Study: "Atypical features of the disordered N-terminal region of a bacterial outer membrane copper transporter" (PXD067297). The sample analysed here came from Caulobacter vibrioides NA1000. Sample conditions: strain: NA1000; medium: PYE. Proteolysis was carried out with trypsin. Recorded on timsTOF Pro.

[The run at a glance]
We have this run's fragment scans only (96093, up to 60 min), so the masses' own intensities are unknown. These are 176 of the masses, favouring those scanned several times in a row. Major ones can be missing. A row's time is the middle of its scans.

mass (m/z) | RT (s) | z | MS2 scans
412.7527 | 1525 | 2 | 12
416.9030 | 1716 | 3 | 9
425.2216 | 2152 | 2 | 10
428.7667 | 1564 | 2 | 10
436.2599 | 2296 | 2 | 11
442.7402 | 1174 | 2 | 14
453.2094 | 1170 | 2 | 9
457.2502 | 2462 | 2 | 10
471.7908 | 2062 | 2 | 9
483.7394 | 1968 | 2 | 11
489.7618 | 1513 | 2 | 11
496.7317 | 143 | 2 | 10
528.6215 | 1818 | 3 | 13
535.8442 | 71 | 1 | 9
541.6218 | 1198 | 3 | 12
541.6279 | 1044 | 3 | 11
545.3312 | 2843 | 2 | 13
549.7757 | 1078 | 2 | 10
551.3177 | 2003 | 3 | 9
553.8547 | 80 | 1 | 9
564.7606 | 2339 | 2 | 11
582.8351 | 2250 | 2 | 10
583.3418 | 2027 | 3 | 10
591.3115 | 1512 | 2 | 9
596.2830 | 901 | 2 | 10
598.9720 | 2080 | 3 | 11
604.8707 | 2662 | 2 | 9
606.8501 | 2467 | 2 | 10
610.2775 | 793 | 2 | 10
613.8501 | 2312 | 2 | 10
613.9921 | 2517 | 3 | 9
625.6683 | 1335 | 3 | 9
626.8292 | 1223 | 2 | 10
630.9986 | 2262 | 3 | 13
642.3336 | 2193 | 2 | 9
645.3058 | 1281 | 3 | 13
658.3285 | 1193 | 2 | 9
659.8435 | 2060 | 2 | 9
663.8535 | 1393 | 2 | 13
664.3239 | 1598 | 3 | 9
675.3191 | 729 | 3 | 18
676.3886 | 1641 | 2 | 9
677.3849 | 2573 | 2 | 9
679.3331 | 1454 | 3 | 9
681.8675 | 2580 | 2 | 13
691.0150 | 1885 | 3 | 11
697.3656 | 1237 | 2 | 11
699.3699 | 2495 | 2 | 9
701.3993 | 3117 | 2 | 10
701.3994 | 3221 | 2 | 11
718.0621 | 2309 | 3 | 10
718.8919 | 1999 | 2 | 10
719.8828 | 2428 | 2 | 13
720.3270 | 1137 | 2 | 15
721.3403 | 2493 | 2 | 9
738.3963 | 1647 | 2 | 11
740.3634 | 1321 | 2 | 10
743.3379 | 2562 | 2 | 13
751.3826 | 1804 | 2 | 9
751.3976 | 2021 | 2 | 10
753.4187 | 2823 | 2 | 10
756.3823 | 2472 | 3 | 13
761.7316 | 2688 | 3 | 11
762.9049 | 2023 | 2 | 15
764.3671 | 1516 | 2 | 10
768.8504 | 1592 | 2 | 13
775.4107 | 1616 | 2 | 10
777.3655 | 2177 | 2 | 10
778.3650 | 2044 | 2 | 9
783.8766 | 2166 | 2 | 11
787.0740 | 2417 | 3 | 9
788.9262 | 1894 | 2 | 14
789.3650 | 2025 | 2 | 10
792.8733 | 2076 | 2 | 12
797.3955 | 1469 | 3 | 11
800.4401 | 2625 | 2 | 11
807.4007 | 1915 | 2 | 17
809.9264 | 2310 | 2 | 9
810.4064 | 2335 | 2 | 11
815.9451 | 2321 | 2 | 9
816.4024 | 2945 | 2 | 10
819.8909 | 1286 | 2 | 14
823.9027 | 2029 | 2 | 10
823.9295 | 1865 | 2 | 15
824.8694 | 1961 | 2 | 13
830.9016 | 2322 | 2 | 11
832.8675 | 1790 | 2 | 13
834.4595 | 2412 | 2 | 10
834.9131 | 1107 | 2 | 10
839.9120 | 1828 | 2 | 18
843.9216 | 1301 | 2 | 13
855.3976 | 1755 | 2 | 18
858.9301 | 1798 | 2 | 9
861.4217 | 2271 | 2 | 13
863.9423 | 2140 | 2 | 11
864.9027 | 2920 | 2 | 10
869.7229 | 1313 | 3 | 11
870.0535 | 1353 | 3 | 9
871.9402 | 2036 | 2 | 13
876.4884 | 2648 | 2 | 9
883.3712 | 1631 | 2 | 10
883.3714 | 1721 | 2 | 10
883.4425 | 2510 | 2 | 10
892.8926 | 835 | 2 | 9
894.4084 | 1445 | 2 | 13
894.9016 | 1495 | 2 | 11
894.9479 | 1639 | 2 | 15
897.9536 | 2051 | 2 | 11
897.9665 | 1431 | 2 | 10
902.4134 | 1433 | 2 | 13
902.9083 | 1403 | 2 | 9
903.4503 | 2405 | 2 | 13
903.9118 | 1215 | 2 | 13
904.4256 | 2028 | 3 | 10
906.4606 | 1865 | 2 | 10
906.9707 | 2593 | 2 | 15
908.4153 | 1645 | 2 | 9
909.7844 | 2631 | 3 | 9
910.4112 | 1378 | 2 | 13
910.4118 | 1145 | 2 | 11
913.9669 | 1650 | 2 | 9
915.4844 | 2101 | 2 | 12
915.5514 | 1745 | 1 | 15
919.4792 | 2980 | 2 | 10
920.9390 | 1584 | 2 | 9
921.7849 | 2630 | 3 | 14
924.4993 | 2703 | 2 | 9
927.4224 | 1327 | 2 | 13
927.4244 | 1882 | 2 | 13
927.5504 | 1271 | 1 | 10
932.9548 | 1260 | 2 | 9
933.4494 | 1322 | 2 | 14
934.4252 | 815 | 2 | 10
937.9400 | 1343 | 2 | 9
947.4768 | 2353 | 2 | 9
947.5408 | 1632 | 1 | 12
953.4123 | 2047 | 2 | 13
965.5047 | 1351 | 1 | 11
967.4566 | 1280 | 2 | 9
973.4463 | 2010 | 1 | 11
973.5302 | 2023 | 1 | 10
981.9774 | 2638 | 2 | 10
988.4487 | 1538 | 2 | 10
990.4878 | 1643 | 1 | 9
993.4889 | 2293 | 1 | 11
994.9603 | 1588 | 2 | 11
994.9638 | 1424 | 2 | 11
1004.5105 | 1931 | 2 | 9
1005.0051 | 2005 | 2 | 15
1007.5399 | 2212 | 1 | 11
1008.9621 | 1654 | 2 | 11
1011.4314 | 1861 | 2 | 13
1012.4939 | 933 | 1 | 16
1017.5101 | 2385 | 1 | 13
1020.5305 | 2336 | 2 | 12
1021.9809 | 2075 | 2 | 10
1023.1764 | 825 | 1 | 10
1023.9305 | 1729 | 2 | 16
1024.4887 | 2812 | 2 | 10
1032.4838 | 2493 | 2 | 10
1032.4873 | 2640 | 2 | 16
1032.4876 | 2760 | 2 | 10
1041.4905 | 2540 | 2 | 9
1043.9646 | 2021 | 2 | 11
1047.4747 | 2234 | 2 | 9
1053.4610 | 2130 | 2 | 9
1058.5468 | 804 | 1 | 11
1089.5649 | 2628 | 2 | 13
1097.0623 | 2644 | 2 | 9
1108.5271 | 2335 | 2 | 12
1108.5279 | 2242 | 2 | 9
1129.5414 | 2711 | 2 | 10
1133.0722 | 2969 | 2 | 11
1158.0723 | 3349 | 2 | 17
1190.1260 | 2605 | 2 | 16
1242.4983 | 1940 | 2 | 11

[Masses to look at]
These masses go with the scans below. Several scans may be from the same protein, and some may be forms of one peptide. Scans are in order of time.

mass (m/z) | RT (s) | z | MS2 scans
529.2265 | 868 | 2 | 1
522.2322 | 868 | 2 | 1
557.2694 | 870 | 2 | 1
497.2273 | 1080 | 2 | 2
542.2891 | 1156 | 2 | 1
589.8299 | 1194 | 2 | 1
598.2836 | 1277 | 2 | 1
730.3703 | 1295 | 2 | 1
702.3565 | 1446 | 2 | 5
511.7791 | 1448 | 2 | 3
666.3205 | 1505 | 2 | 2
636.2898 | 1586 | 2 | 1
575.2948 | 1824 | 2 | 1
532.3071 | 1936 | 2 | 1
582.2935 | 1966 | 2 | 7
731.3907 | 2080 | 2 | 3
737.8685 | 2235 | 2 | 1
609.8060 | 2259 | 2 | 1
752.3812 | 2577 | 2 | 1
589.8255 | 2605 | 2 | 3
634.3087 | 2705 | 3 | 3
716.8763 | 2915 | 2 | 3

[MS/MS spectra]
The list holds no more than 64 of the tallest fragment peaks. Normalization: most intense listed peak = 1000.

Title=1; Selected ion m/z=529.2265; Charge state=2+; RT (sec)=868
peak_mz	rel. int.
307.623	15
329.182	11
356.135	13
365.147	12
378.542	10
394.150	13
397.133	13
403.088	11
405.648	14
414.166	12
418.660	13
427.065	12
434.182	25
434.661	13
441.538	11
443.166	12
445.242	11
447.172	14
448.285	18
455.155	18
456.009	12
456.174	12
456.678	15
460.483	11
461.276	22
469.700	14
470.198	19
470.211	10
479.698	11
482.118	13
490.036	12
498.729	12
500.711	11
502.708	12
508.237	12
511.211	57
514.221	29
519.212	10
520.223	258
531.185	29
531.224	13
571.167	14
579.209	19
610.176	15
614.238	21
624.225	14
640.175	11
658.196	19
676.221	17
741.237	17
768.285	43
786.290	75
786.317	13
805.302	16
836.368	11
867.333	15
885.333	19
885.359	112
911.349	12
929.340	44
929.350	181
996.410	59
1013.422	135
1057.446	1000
Fragment ions:
307.623: y6++
329.182: b4
356.135: y7-H2O++
365.147: y7++
434.182: y9-H2O++
461.276: y5
469.700: y10-H2O++
470.198: y10-NH3++
520.223: precursor-H2O++
614.238: y6
741.237: b8
768.285: y8-H2O
786.290: y8
885.359: y9
911.349: b10
1057.446: precursor
Candidate peptides:
1. TAVGDDSGLGK with a calcium ion in place of two protons (+37.947 Da); the site is not settled 90%
From: Nonspecific lipid-transfer protein (CCNA_02337, A0A0H3CBU0)

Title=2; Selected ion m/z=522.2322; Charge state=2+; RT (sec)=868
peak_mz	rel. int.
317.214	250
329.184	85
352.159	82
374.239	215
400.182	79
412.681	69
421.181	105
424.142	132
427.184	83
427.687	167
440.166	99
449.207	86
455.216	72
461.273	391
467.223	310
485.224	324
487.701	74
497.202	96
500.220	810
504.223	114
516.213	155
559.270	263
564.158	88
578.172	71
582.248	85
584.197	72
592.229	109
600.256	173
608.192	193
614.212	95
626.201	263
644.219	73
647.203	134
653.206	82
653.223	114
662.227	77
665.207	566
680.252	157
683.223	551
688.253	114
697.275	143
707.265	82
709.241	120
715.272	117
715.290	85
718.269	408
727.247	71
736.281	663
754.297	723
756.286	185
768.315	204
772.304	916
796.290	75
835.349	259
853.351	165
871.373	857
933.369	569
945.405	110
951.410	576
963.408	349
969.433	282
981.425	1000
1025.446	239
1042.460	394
Relative to scan 1, the neutral mass is about 13.99 Da lighter. The peaks in common include that scan's b4 and y5. Moved by the same mass: scan 1's b8 to 727.247, y6 to 600.256, y8 to 772.304, y9 to 871.373.
Fragment ions:
317.214: y3
329.184: b4
374.239: y4
427.184: y9-H2O++
461.273: y5
582.248: y6-H2O
600.256: y6
697.275: y7-H2O
709.241: b8-H2O
715.290: y7
727.247: b8
754.297: y8-H2O
772.304: y8
871.373: y9
Candidate peptides:
1. TAVGDDSGLGK + an aluminium ion in place of three protons (+23.958 Da) (site open) 90%
From: Nonspecific lipid-transfer protein (CCNA_02337, A0A0H3CBU0)

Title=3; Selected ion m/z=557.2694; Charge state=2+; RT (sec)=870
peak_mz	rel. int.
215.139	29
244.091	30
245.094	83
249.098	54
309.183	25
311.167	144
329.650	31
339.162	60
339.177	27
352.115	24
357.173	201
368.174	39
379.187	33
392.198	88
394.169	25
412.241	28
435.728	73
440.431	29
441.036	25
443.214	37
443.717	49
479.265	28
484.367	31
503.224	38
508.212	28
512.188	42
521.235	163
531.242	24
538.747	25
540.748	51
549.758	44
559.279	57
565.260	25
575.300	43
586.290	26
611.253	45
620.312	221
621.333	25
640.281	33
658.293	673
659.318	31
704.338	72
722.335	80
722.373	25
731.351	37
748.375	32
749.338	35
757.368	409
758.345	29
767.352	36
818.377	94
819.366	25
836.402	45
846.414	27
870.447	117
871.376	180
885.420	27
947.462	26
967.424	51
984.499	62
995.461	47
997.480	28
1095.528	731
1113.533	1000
Fragment ions:
244.091: b2
329.650: y5++
339.162: b3-H2O
357.173: b3
379.187: y6++
392.198: y3
435.728: y7++
503.224: y4-H2O
512.188: internal-HENM
521.235: y4
575.300: b5-H2O
640.281: y5-H2O
658.293: y5
704.338: b6-H2O
722.335: b6
757.368: y6
818.377: b7-H2O
819.366: b7-NH3
836.402: b7
870.447: y7
967.424: b8
984.499: y8
1113.533: precursor
Candidate peptides:
1. ENLVHENMK 99%
From: NADP-dependent malic enzyme (CCNA_03663, A0A0H3CFK2)

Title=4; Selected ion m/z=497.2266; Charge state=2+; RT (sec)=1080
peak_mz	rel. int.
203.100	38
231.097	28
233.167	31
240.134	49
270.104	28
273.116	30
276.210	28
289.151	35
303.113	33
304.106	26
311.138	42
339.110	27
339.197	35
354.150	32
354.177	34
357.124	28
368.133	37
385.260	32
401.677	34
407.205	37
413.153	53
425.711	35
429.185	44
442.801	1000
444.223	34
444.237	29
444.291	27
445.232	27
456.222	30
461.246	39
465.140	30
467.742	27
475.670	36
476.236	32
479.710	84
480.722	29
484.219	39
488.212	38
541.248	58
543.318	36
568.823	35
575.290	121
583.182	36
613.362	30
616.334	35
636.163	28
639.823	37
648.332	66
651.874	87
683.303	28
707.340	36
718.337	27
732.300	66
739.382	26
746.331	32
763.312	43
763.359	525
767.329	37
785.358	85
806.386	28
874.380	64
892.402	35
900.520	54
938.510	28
Fragment ions:
203.100: a2
231.097: b2
270.104: b3-H2O
303.113: internal-GMN
429.185: internal-NQW
444.223: y3-NH3
461.246: y3
488.212: precursor-H2O++
575.290: y4
746.331: y6-NH3
763.359: y6
874.380: y7-H2O
892.402: y7
Candidate peptides:
1. TEGMNQWK 98%
From: NADP-dependent malic enzyme (CCNA_03663, A0A0H3CFK2)

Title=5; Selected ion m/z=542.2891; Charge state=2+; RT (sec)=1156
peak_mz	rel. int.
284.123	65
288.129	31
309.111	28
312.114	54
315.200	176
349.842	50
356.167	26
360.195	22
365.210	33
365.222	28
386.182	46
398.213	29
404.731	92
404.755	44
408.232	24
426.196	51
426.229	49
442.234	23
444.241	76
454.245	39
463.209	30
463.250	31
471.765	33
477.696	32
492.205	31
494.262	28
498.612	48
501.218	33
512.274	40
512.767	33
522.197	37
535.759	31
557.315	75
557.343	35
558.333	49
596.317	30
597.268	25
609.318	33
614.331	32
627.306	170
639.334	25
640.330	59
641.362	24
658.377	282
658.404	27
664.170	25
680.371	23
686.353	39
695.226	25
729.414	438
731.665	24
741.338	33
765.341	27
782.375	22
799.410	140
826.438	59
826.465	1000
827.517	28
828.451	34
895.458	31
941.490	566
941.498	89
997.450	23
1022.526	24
Fragment ions:
284.123: internal-ADP
315.200: y3
365.210: y7++
404.731: y8-H2O++
426.196: b5
426.229: y4-H2O
444.241: y4
512.274: internal-PATLE
640.330: b7
658.377: y6
729.414: y7
826.465: y8
941.490: y9
Candidate peptides:
1. AADPATLEPAK 99%
From: Cytochrome c-type biogenesis protein ccmI (CCNA_02850, A0A0H3CBP2)

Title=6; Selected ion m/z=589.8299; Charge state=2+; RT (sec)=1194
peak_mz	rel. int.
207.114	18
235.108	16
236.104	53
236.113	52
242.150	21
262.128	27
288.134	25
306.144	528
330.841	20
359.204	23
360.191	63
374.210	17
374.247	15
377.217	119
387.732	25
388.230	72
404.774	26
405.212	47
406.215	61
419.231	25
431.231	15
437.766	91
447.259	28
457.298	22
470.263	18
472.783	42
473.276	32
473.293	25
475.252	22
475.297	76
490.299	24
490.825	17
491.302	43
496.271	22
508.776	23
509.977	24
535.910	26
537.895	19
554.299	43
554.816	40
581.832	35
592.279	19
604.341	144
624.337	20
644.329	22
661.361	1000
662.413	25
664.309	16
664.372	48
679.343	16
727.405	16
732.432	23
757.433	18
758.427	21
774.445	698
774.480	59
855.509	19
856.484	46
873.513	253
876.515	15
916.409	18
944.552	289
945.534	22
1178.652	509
Fragment ions:
207.114: a2
235.108: b2
288.134: b3-H2O
306.144: b3
374.247: y3
377.217: a4
405.212: b4
447.259: internal-YAVL
472.783: y9++
475.297: y4
604.341: y5
644.329: y6-NH3
661.361: y6
774.445: y7
855.509: y8-H2O
856.484: y8-NH3
873.513: y8
944.552: y9
1178.652: precursor
Candidate peptides:
1. AYAVLGETAKR 99%
From: Cytochrome c-type biogenesis protein ccmI (CCNA_02850, A0A0H3CBP2)

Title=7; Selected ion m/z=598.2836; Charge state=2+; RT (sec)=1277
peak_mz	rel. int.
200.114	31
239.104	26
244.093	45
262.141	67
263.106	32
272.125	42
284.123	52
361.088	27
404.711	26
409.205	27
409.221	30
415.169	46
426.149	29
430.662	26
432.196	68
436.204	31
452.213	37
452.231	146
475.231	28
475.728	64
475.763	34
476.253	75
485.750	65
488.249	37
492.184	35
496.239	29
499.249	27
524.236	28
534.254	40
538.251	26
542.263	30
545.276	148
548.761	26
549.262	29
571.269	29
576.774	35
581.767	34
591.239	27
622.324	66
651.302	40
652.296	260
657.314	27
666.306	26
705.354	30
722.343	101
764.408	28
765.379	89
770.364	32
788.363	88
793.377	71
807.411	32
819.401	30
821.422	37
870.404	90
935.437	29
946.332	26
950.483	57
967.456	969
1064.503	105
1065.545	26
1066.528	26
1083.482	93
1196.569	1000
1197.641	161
Fragment ions:
409.205: b4-H2O
452.213: y4
475.231: y9-H2O++
475.728: y9-NH3++
534.254: y5-NH3
622.324: y6
870.404: y8
967.456: y9
Candidate peptides:
1. LDPTM(ox)AVM(ox)TGK 90%
From: Nonspecific lipid-transfer protein (CCNA_02337, A0A0H3CBU0)

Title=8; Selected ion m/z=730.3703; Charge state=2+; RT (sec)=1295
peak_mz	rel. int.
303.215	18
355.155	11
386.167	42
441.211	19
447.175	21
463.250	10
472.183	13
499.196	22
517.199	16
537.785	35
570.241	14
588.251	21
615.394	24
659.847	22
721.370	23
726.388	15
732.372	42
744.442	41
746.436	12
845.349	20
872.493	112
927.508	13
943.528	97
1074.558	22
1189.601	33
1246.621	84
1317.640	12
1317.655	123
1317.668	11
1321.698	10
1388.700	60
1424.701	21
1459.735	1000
Fragment ions:
303.215: y2
386.167: b5
499.196: b6-H2O
517.199: b6
537.785: y10++
570.241: b7-H2O
588.251: b7
615.394: y5
721.370: precursor-H2O++
744.442: y6
845.349: b10
872.493: y8
943.528: y9
1074.558: y10
1189.601: y11
1246.621: y12
1317.655: y13
1388.700: y14
1459.735: precursor
Candidate peptides:
1. AAAGDMAGAEQALRK 99%
From: Cytochrome c-type biogenesis protein ccmI (CCNA_02850, A0A0H3CBP2)

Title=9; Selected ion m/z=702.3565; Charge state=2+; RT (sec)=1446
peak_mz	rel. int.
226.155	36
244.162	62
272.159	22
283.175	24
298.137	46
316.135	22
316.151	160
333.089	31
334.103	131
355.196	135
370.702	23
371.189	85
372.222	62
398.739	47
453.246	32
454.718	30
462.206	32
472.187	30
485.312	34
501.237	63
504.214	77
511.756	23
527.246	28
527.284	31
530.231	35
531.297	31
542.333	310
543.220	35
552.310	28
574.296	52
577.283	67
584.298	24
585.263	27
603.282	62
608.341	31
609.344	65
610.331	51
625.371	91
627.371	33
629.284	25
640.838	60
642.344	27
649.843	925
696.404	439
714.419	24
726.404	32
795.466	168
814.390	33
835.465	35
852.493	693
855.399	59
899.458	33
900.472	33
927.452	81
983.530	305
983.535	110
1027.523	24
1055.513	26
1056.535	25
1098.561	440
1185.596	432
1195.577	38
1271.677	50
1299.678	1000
Fragment ions: none made
Candidate peptides: unidentified

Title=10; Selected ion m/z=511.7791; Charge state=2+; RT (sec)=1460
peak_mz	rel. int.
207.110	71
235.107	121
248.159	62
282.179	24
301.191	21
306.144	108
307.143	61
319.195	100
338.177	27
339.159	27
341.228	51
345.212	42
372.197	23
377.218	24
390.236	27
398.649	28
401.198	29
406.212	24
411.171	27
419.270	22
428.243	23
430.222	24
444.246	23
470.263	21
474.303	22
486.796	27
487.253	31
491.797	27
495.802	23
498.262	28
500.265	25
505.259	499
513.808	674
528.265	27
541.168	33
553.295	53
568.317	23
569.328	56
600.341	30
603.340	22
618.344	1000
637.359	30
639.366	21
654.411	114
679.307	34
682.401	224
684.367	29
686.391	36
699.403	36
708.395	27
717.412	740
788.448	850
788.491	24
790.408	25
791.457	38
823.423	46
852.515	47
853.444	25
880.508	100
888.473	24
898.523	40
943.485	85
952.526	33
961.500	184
Compared with scan 6, the neutral mass is about 156.10 Da lighter. Recurring here: scan 6's b2 and b3. Moved by the same mass: scan 6's y4 to 319.195 (y3 here), y6 to 505.259 (y5 here), y7 to 618.344 (y6 here), y8 to 717.412 (y7 here), y9 to 788.448 (y8 here).
Fragment ions:
207.110: a2
235.107: b2
306.144: b3
319.195: y3
401.198: internal-LGET
487.253: y5-H2O
505.259: y5
618.344: y6
699.403: y7-H2O
717.412: y7
788.448: y8
Candidate peptides:
1. AYAVLGETAK 99%
From: Cytochrome c-type biogenesis protein ccmI (CCNA_02850, A0A0H3CBP2)

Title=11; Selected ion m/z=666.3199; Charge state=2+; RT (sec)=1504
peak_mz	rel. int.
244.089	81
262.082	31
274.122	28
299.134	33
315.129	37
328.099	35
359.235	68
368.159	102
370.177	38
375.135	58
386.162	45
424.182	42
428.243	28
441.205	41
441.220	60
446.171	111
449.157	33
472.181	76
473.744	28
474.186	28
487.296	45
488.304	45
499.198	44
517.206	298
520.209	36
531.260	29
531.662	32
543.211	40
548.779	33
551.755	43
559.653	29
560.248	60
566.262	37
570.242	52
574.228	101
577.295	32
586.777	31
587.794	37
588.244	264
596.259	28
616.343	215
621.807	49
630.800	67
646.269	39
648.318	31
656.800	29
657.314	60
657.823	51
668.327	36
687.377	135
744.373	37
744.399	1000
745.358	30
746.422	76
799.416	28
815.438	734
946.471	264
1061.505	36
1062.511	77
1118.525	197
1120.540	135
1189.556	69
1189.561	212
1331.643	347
Compared with scan 8, this peptide measures about 128.10 Da lighter. The peaks in common include that scan's b5, b6 and b7. Shifted by that mass: scan 8's y5 to 487.296 (y4 here), y6 to 616.343 (y5 here), y8 to 744.399 (y7 here), y9 to 815.438 (y8 here), y10 to 946.471 (y9 here).
Fragment ions:
315.129: internal-AAGD
359.235: y3
368.159: b5-H2O
375.135: internal-AGDM
386.162: b5
473.744: y9++
487.296: y4
499.198: b6-H2O
517.206: b6
531.260: y10++
560.248: a7
570.242: b7-H2O
586.777: y12-NH3++
588.244: b7
616.343: y5
621.807: y13-H2O++
630.800: y13++
657.314: precursor-H2O++
687.377: y6
744.399: y7
815.438: y8
946.471: y9
1061.505: y10
1118.525: y11
1189.561: y12
1331.643: precursor
Candidate peptides:
1. AAAGDMAGAEQALR 99%
From: Cytochrome c-type biogenesis protein ccmI (CCNA_02850, A0A0H3CBP2)

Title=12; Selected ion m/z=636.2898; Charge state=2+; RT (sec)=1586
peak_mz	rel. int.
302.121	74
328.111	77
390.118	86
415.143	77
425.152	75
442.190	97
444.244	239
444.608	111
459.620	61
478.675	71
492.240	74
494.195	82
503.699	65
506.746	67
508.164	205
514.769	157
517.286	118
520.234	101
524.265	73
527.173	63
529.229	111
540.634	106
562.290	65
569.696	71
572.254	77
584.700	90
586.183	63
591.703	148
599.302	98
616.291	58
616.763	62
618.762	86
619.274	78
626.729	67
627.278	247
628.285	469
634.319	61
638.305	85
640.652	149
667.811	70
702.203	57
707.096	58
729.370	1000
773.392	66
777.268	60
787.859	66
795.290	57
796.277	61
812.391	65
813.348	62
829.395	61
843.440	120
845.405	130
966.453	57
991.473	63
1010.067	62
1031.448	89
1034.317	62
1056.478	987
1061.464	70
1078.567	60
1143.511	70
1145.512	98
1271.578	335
Fragment ions:
517.286: y4
520.234: y9-NH3++
572.254: y10++
627.278: precursor-H2O++
729.370: y6
1056.478: y9
1143.511: y10
1271.578: precursor
Candidate peptides:
1. QSPDDPDGWVR 90%
From: Cytochrome c-type biogenesis protein ccmI (CCNA_02850, A0A0H3CBP2)

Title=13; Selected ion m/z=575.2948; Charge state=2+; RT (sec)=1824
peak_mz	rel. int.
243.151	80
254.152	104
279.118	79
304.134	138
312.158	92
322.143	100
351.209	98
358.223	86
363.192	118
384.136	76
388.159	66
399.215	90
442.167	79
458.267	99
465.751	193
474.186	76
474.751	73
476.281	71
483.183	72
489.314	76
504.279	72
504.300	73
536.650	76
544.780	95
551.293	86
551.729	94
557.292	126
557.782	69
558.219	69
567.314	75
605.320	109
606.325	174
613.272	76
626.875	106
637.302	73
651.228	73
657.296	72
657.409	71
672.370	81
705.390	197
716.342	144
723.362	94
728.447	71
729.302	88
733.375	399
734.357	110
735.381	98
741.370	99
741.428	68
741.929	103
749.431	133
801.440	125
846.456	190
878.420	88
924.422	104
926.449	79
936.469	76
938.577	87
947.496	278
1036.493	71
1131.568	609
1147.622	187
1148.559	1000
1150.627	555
Fragment ions:
304.134: b3
363.192: y3
458.267: y4-H2O
465.751: y8-NH3++
605.320: y5
657.296: b6-NH3
716.342: y6-NH3
733.375: y6
846.456: y7
947.496: y8
Candidate peptides:
1. MATIQELTDK 99%
From: Nonspecific lipid-transfer protein (CCNA_02337, A0A0H3CBU0)

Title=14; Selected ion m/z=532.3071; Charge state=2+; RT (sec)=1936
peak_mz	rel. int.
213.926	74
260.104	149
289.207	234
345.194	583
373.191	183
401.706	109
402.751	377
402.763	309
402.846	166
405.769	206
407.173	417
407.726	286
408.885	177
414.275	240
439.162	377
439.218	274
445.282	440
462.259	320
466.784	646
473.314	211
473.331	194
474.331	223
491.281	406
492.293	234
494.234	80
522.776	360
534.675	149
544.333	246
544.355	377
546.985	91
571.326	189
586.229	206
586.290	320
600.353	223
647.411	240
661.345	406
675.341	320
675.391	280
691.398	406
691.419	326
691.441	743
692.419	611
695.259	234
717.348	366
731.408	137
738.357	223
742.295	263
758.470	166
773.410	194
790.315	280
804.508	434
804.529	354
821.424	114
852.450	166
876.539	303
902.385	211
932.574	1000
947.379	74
Fragment ions:
260.104: b3
345.194: a4
373.191: b4
402.763: y6++
466.784: y8++
473.314: y3
544.355: y4
691.419: y5
804.508: y6
932.574: y8
Candidate peptides:
1. MGALFAK(cam)LR 70%
From: Nonspecific lipid-transfer protein (CCNA_02337, A0A0H3CBU0), if the peptide is right

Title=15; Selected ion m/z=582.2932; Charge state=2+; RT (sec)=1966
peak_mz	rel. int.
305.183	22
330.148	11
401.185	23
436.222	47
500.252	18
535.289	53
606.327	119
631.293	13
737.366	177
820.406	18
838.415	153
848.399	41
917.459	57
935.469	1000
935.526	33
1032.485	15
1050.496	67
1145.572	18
Fragment ions:
305.183: y3
330.148: internal-PTM
401.185: internal-PTMA
436.222: y4
500.252: internal-PTMAV
535.289: y5
606.327: y6
631.293: internal-PTMAVM
737.366: y7
820.406: y8-H2O
838.415: y8
917.459: y9-H2O
935.469: y9
1032.485: y10-H2O
1050.496: y10
Candidate peptides:
1. LDPTMAVMTGK 99%
From: Nonspecific lipid-transfer protein (CCNA_02337, A0A0H3CBU0)

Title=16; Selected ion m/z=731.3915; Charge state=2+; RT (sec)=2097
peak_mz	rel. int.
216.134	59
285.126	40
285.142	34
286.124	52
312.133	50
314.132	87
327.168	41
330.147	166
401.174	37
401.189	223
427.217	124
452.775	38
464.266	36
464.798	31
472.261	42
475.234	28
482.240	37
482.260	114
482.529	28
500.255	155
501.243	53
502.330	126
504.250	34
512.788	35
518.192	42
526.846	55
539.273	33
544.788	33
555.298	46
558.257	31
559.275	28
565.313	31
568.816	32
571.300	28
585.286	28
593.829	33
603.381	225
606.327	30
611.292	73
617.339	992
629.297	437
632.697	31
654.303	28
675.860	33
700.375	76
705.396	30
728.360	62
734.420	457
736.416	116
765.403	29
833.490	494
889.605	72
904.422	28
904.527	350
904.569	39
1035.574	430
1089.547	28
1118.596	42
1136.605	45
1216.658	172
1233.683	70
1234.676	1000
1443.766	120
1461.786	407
Compared with scan 15, this peptide measures about 298.20 Da heavier. Moved by the same mass: scan 15's y3 to 603.381 (y5 here), y4 to 734.420 (y6 here), y5 to 833.490 (y7 here), y6 to 904.527 (y8 here), y7 to 1035.574 (y9 here).
Fragment ions:
314.132: internal-DPT
330.147: internal-PTM
427.217: b4
452.775: y8++
475.234: internal-MTGK(cam)
500.255: internal-PTMAV
502.330: y4
558.257: b5
568.816: y10++
603.381: y5
611.292: b6-H2O
617.339: y11++
629.297: b6
728.360: b7
734.420: y6
833.490: y7
904.527: y8
1035.574: y9
1118.596: y10-H2O
1136.605: y10
1216.658: y11-NH3
1233.683: y11
1461.786: precursor
Candidate peptides:
1. LDPTMAVMTGK(cam)LK 65%
2. LDPTMAVMTGKLK(cam) 5%
Localization is not certain.
From: Nonspecific lipid-transfer protein (CCNA_02337, A0A0H3CBU0), if the peptide is right

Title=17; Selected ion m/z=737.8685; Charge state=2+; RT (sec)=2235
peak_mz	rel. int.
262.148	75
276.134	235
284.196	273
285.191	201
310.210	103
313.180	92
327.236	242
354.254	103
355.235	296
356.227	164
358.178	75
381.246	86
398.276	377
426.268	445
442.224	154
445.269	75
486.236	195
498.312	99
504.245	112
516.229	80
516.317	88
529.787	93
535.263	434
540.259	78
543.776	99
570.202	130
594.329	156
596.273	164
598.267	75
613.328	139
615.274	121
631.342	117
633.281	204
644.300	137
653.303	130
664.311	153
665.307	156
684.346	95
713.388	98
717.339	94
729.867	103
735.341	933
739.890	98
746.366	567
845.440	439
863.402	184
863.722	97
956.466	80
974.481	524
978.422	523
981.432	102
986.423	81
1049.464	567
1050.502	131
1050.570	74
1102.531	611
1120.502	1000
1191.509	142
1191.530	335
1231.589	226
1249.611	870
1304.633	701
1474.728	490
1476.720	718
Fragment ions:
262.148: y2
284.196: b3
327.236: a4
355.235: b4
398.276: a5
426.268: b5
516.229: y9-H2O++
535.263: y4
594.329: b7-H2O
596.273: y11++
644.300: y12-NH3++
664.311: y5
717.339: y6-H2O
735.341: y6
863.402: y7
978.422: y8
1049.464: y9
1120.502: y10
1191.530: y11
1304.633: y12
1474.728: precursor
Candidate peptides:
1. GLLAAADQAESWSR 99%
From: Cytochrome c-type biogenesis protein ccmI (CCNA_02850, A0A0H3CBP2)

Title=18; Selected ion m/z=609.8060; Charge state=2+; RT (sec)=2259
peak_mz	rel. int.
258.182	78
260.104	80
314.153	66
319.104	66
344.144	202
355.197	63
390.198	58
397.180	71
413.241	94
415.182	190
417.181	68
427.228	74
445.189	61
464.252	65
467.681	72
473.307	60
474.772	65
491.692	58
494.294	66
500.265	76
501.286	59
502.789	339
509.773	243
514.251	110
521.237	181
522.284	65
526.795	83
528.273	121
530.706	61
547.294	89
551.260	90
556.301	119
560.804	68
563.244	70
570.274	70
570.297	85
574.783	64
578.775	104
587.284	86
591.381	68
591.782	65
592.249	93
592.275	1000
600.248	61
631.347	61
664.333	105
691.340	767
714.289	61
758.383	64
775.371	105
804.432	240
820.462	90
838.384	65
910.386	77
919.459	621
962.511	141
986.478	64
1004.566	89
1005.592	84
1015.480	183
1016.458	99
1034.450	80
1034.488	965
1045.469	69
Fragment ions:
344.144: internal-LDD
390.198: y4
415.182: b4
521.237: y5
528.273: b5
592.275: y6
691.340: y7
804.432: y8
919.459: y9
1015.480: b10
1016.458: y10-H2O
1034.488: y10
Candidate peptides:
1. ALDDLVAMGEGK 99%
From: Nonspecific lipid-transfer protein (CCNA_02337, A0A0H3CBU0)

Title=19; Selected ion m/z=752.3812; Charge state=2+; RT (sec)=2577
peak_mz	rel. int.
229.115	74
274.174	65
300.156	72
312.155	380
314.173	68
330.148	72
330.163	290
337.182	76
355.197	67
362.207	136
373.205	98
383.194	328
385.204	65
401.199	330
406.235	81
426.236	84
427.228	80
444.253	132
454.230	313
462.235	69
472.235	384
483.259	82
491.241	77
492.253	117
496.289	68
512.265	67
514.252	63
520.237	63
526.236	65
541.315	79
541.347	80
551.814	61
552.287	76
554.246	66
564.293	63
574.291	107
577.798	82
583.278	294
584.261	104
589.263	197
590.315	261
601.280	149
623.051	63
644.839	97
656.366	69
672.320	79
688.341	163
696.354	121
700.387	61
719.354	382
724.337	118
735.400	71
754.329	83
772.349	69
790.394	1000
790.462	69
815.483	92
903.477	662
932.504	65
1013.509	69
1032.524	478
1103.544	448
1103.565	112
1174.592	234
Fragment ions:
300.156: internal-AEV
312.155: b3-H2O
314.173: internal-AEI
330.163: b3
362.207: y4
373.205: a4
383.194: b4-H2O
385.204: internal-LAAE
401.199: b4
454.230: b5-H2O
472.235: b5
491.241: y5
552.287: y11++
583.278: b6-H2O
590.315: y6
601.280: b6
696.354: b7-H2O
719.354: y7
790.394: y8
903.477: y9
1013.509: b10
1032.524: y10
1103.565: y11
1174.592: y12
Candidate peptides:
1. ESLAAEIAEVEASGK 99%
From: Cytochrome c-type biogenesis protein ccmI (CCNA_02850, A0A0H3CBP2)

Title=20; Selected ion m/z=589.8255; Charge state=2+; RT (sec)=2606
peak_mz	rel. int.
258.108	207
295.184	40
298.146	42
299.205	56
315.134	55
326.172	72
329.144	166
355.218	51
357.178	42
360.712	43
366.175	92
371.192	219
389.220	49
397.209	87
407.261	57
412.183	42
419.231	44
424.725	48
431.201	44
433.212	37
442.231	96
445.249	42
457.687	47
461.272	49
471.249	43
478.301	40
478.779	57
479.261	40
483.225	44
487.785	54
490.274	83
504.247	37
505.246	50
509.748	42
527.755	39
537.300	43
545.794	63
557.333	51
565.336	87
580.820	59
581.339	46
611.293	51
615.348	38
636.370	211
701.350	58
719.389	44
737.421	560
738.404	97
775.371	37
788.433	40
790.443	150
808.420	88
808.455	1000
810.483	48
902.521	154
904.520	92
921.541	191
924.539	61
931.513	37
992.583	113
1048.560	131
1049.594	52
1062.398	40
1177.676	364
Fragment ions:
258.108: b3
371.192: b4
407.261: y3
419.231: internal-SALF
442.231: b5
461.272: y9++
478.301: y4
487.785: y10-H2O++
565.336: y5
580.820: precursor-H2O++
636.370: y6
701.350: b8
737.421: y7
790.443: y8-H2O
808.455: y8
904.520: y9-NH3
921.541: y9
992.583: y10
Candidate peptides:
1. DAALATASALFK 99%
From: Cytochrome c-type biogenesis protein ccmI (CCNA_02850, A0A0H3CBP2)

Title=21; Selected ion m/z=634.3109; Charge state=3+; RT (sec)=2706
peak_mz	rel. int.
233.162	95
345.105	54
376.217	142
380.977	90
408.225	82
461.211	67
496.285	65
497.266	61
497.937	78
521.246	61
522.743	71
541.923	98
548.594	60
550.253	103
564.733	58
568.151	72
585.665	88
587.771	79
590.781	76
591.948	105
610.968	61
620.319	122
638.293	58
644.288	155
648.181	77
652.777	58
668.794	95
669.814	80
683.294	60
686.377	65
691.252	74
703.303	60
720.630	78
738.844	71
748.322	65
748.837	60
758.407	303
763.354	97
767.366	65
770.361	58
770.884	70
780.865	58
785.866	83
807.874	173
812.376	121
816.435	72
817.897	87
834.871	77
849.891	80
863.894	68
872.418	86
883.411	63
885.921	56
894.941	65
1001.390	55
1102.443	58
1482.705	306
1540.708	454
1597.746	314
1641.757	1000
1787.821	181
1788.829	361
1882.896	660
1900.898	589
Fragment ions: none made
Candidate peptides: unidentified

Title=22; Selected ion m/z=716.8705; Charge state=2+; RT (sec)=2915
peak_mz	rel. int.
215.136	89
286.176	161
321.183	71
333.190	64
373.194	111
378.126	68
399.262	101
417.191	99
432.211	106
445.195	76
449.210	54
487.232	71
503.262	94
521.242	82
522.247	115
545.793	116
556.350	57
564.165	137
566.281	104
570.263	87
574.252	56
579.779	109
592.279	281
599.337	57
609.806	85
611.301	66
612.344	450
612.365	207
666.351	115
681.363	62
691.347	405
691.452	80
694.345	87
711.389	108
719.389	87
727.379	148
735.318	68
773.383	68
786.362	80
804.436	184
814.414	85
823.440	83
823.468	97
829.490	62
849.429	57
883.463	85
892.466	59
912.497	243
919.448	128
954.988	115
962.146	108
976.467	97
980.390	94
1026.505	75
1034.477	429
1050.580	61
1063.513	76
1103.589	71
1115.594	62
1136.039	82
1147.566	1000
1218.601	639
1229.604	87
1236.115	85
Relative to scan 18, the neutral mass is about 214.13 Da heavier. Shared peaks include that scan's y5, y6, y7, y8, y9 and y10. Shifted by that mass: that scan's b10 to 1229.604 (b12 here).
Fragment ions:
215.136: b2
286.176: b3
399.262: b4
521.242: y5
592.279: y6
609.806: y12++
611.301: b6-H2O
666.351: y13++
691.347: y7
804.436: y8
823.468: b8-H2O
912.497: b9
919.448: y9
1034.477: y10
1147.566: y11
1218.601: y12
1229.604: b12
Candidate peptides:
1. TLALDDLVAMGEGK 99%
From: Nonspecific lipid-transfer protein (CCNA_02337, A0A0H3CBU0)

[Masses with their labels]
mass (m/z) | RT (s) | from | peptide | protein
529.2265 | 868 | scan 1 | TAVGDDSGLGK and a calcium ion in place of two protons (+37.947 Da), position not fixed by the fragments | Nonspecific lipid-transfer protein (A0A0H3CBU0)
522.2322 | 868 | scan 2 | TAVGDDSGLGK with an aluminium ion in place of three protons (+23.958 Da); the site is not settled | Nonspecific lipid-transfer protein (A0A0H3CBU0)
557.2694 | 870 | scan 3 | ENLVHENMK | NADP-dependent malic enzyme (A0A0H3CFK2)
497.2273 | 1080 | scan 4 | TEGMNQWK | NADP-dependent malic enzyme (A0A0H3CFK2)
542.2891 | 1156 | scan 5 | AADPATLEPAK | Cytochrome c-type biogenesis protein ccmI (A0A0H3CBP2)
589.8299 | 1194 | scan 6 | AYAVLGETAKR | Cytochrome c-type biogenesis protein ccmI (A0A0H3CBP2)
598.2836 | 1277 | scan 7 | LDPTM(ox)AVM(ox)TGK | Nonspecific lipid-transfer protein (A0A0H3CBU0)
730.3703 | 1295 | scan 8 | AAAGDMAGAEQALRK | Cytochrome c-type biogenesis protein ccmI (A0A0H3CBP2)
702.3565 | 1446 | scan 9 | unknown | -
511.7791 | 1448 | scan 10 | AYAVLGETAK | Cytochrome c-type biogenesis protein ccmI (A0A0H3CBP2)
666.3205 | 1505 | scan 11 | AAAGDMAGAEQALR | Cytochrome c-type biogenesis protein ccmI (A0A0H3CBP2)
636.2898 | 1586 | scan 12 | QSPDDPDGWVR | Cytochrome c-type biogenesis protein ccmI (A0A0H3CBP2)
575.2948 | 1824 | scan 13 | MATIQELTDK | Nonspecific lipid-transfer protein (A0A0H3CBU0)
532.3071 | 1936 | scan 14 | MGALFAK(cam)LR (uncertain) | Nonspecific lipid-transfer protein (A0A0H3CBU0), if the peptide is right
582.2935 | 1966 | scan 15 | LDPTMAVMTGK | Nonspecific lipid-transfer protein (A0A0H3CBU0)
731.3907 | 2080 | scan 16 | LDPTMAVMTGK(cam)LK (uncertain) | Nonspecific lipid-transfer protein (A0A0H3CBU0), if the peptide is right
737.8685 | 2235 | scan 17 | GLLAAADQAESWSR | Cytochrome c-type biogenesis protein ccmI (A0A0H3CBP2)
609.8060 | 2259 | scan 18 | ALDDLVAMGEGK | Nonspecific lipid-transfer protein (A0A0H3CBU0)
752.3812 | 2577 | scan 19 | ESLAAEIAEVEASGK | Cytochrome c-type biogenesis protein ccmI (A0A0H3CBP2)
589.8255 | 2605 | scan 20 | DAALATASALFK | Cytochrome c-type biogenesis protein ccmI (A0A0H3CBP2)
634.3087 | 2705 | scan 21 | unknown | -
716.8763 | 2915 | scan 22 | TLALDDLVAMGEGK | Nonspecific lipid-transfer protein (A0A0H3CBU0)

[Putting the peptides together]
- Scans 1, 2, 7, 13, 15, 18 and 22: 5 peptides of Nonspecific lipid-transfer protein (CCNA_02337, A0A0H3CBU0). These scans cover residues 1-10, 13-23 and 54-78 of its 102 residues. Scans 14 and 16 may belong here too.
- Scans 3 and 4: 2 peptides of NADP-dependent malic enzyme (CCNA_03663, A0A0H3CFK2). These scans cover residues 240-247 and 485-493 of its 766 residues.
- Scans 5, 6, 8, 10, 11, 12, 17, 19 and 20: 9 peptides of Cytochrome c-type biogenesis protein ccmI (CCNA_02850, A0A0H3CBP2). These scans cover residues 70-83, 129-139, 166-180, 264-278, 310-320 and 324-346 of its 370 residues.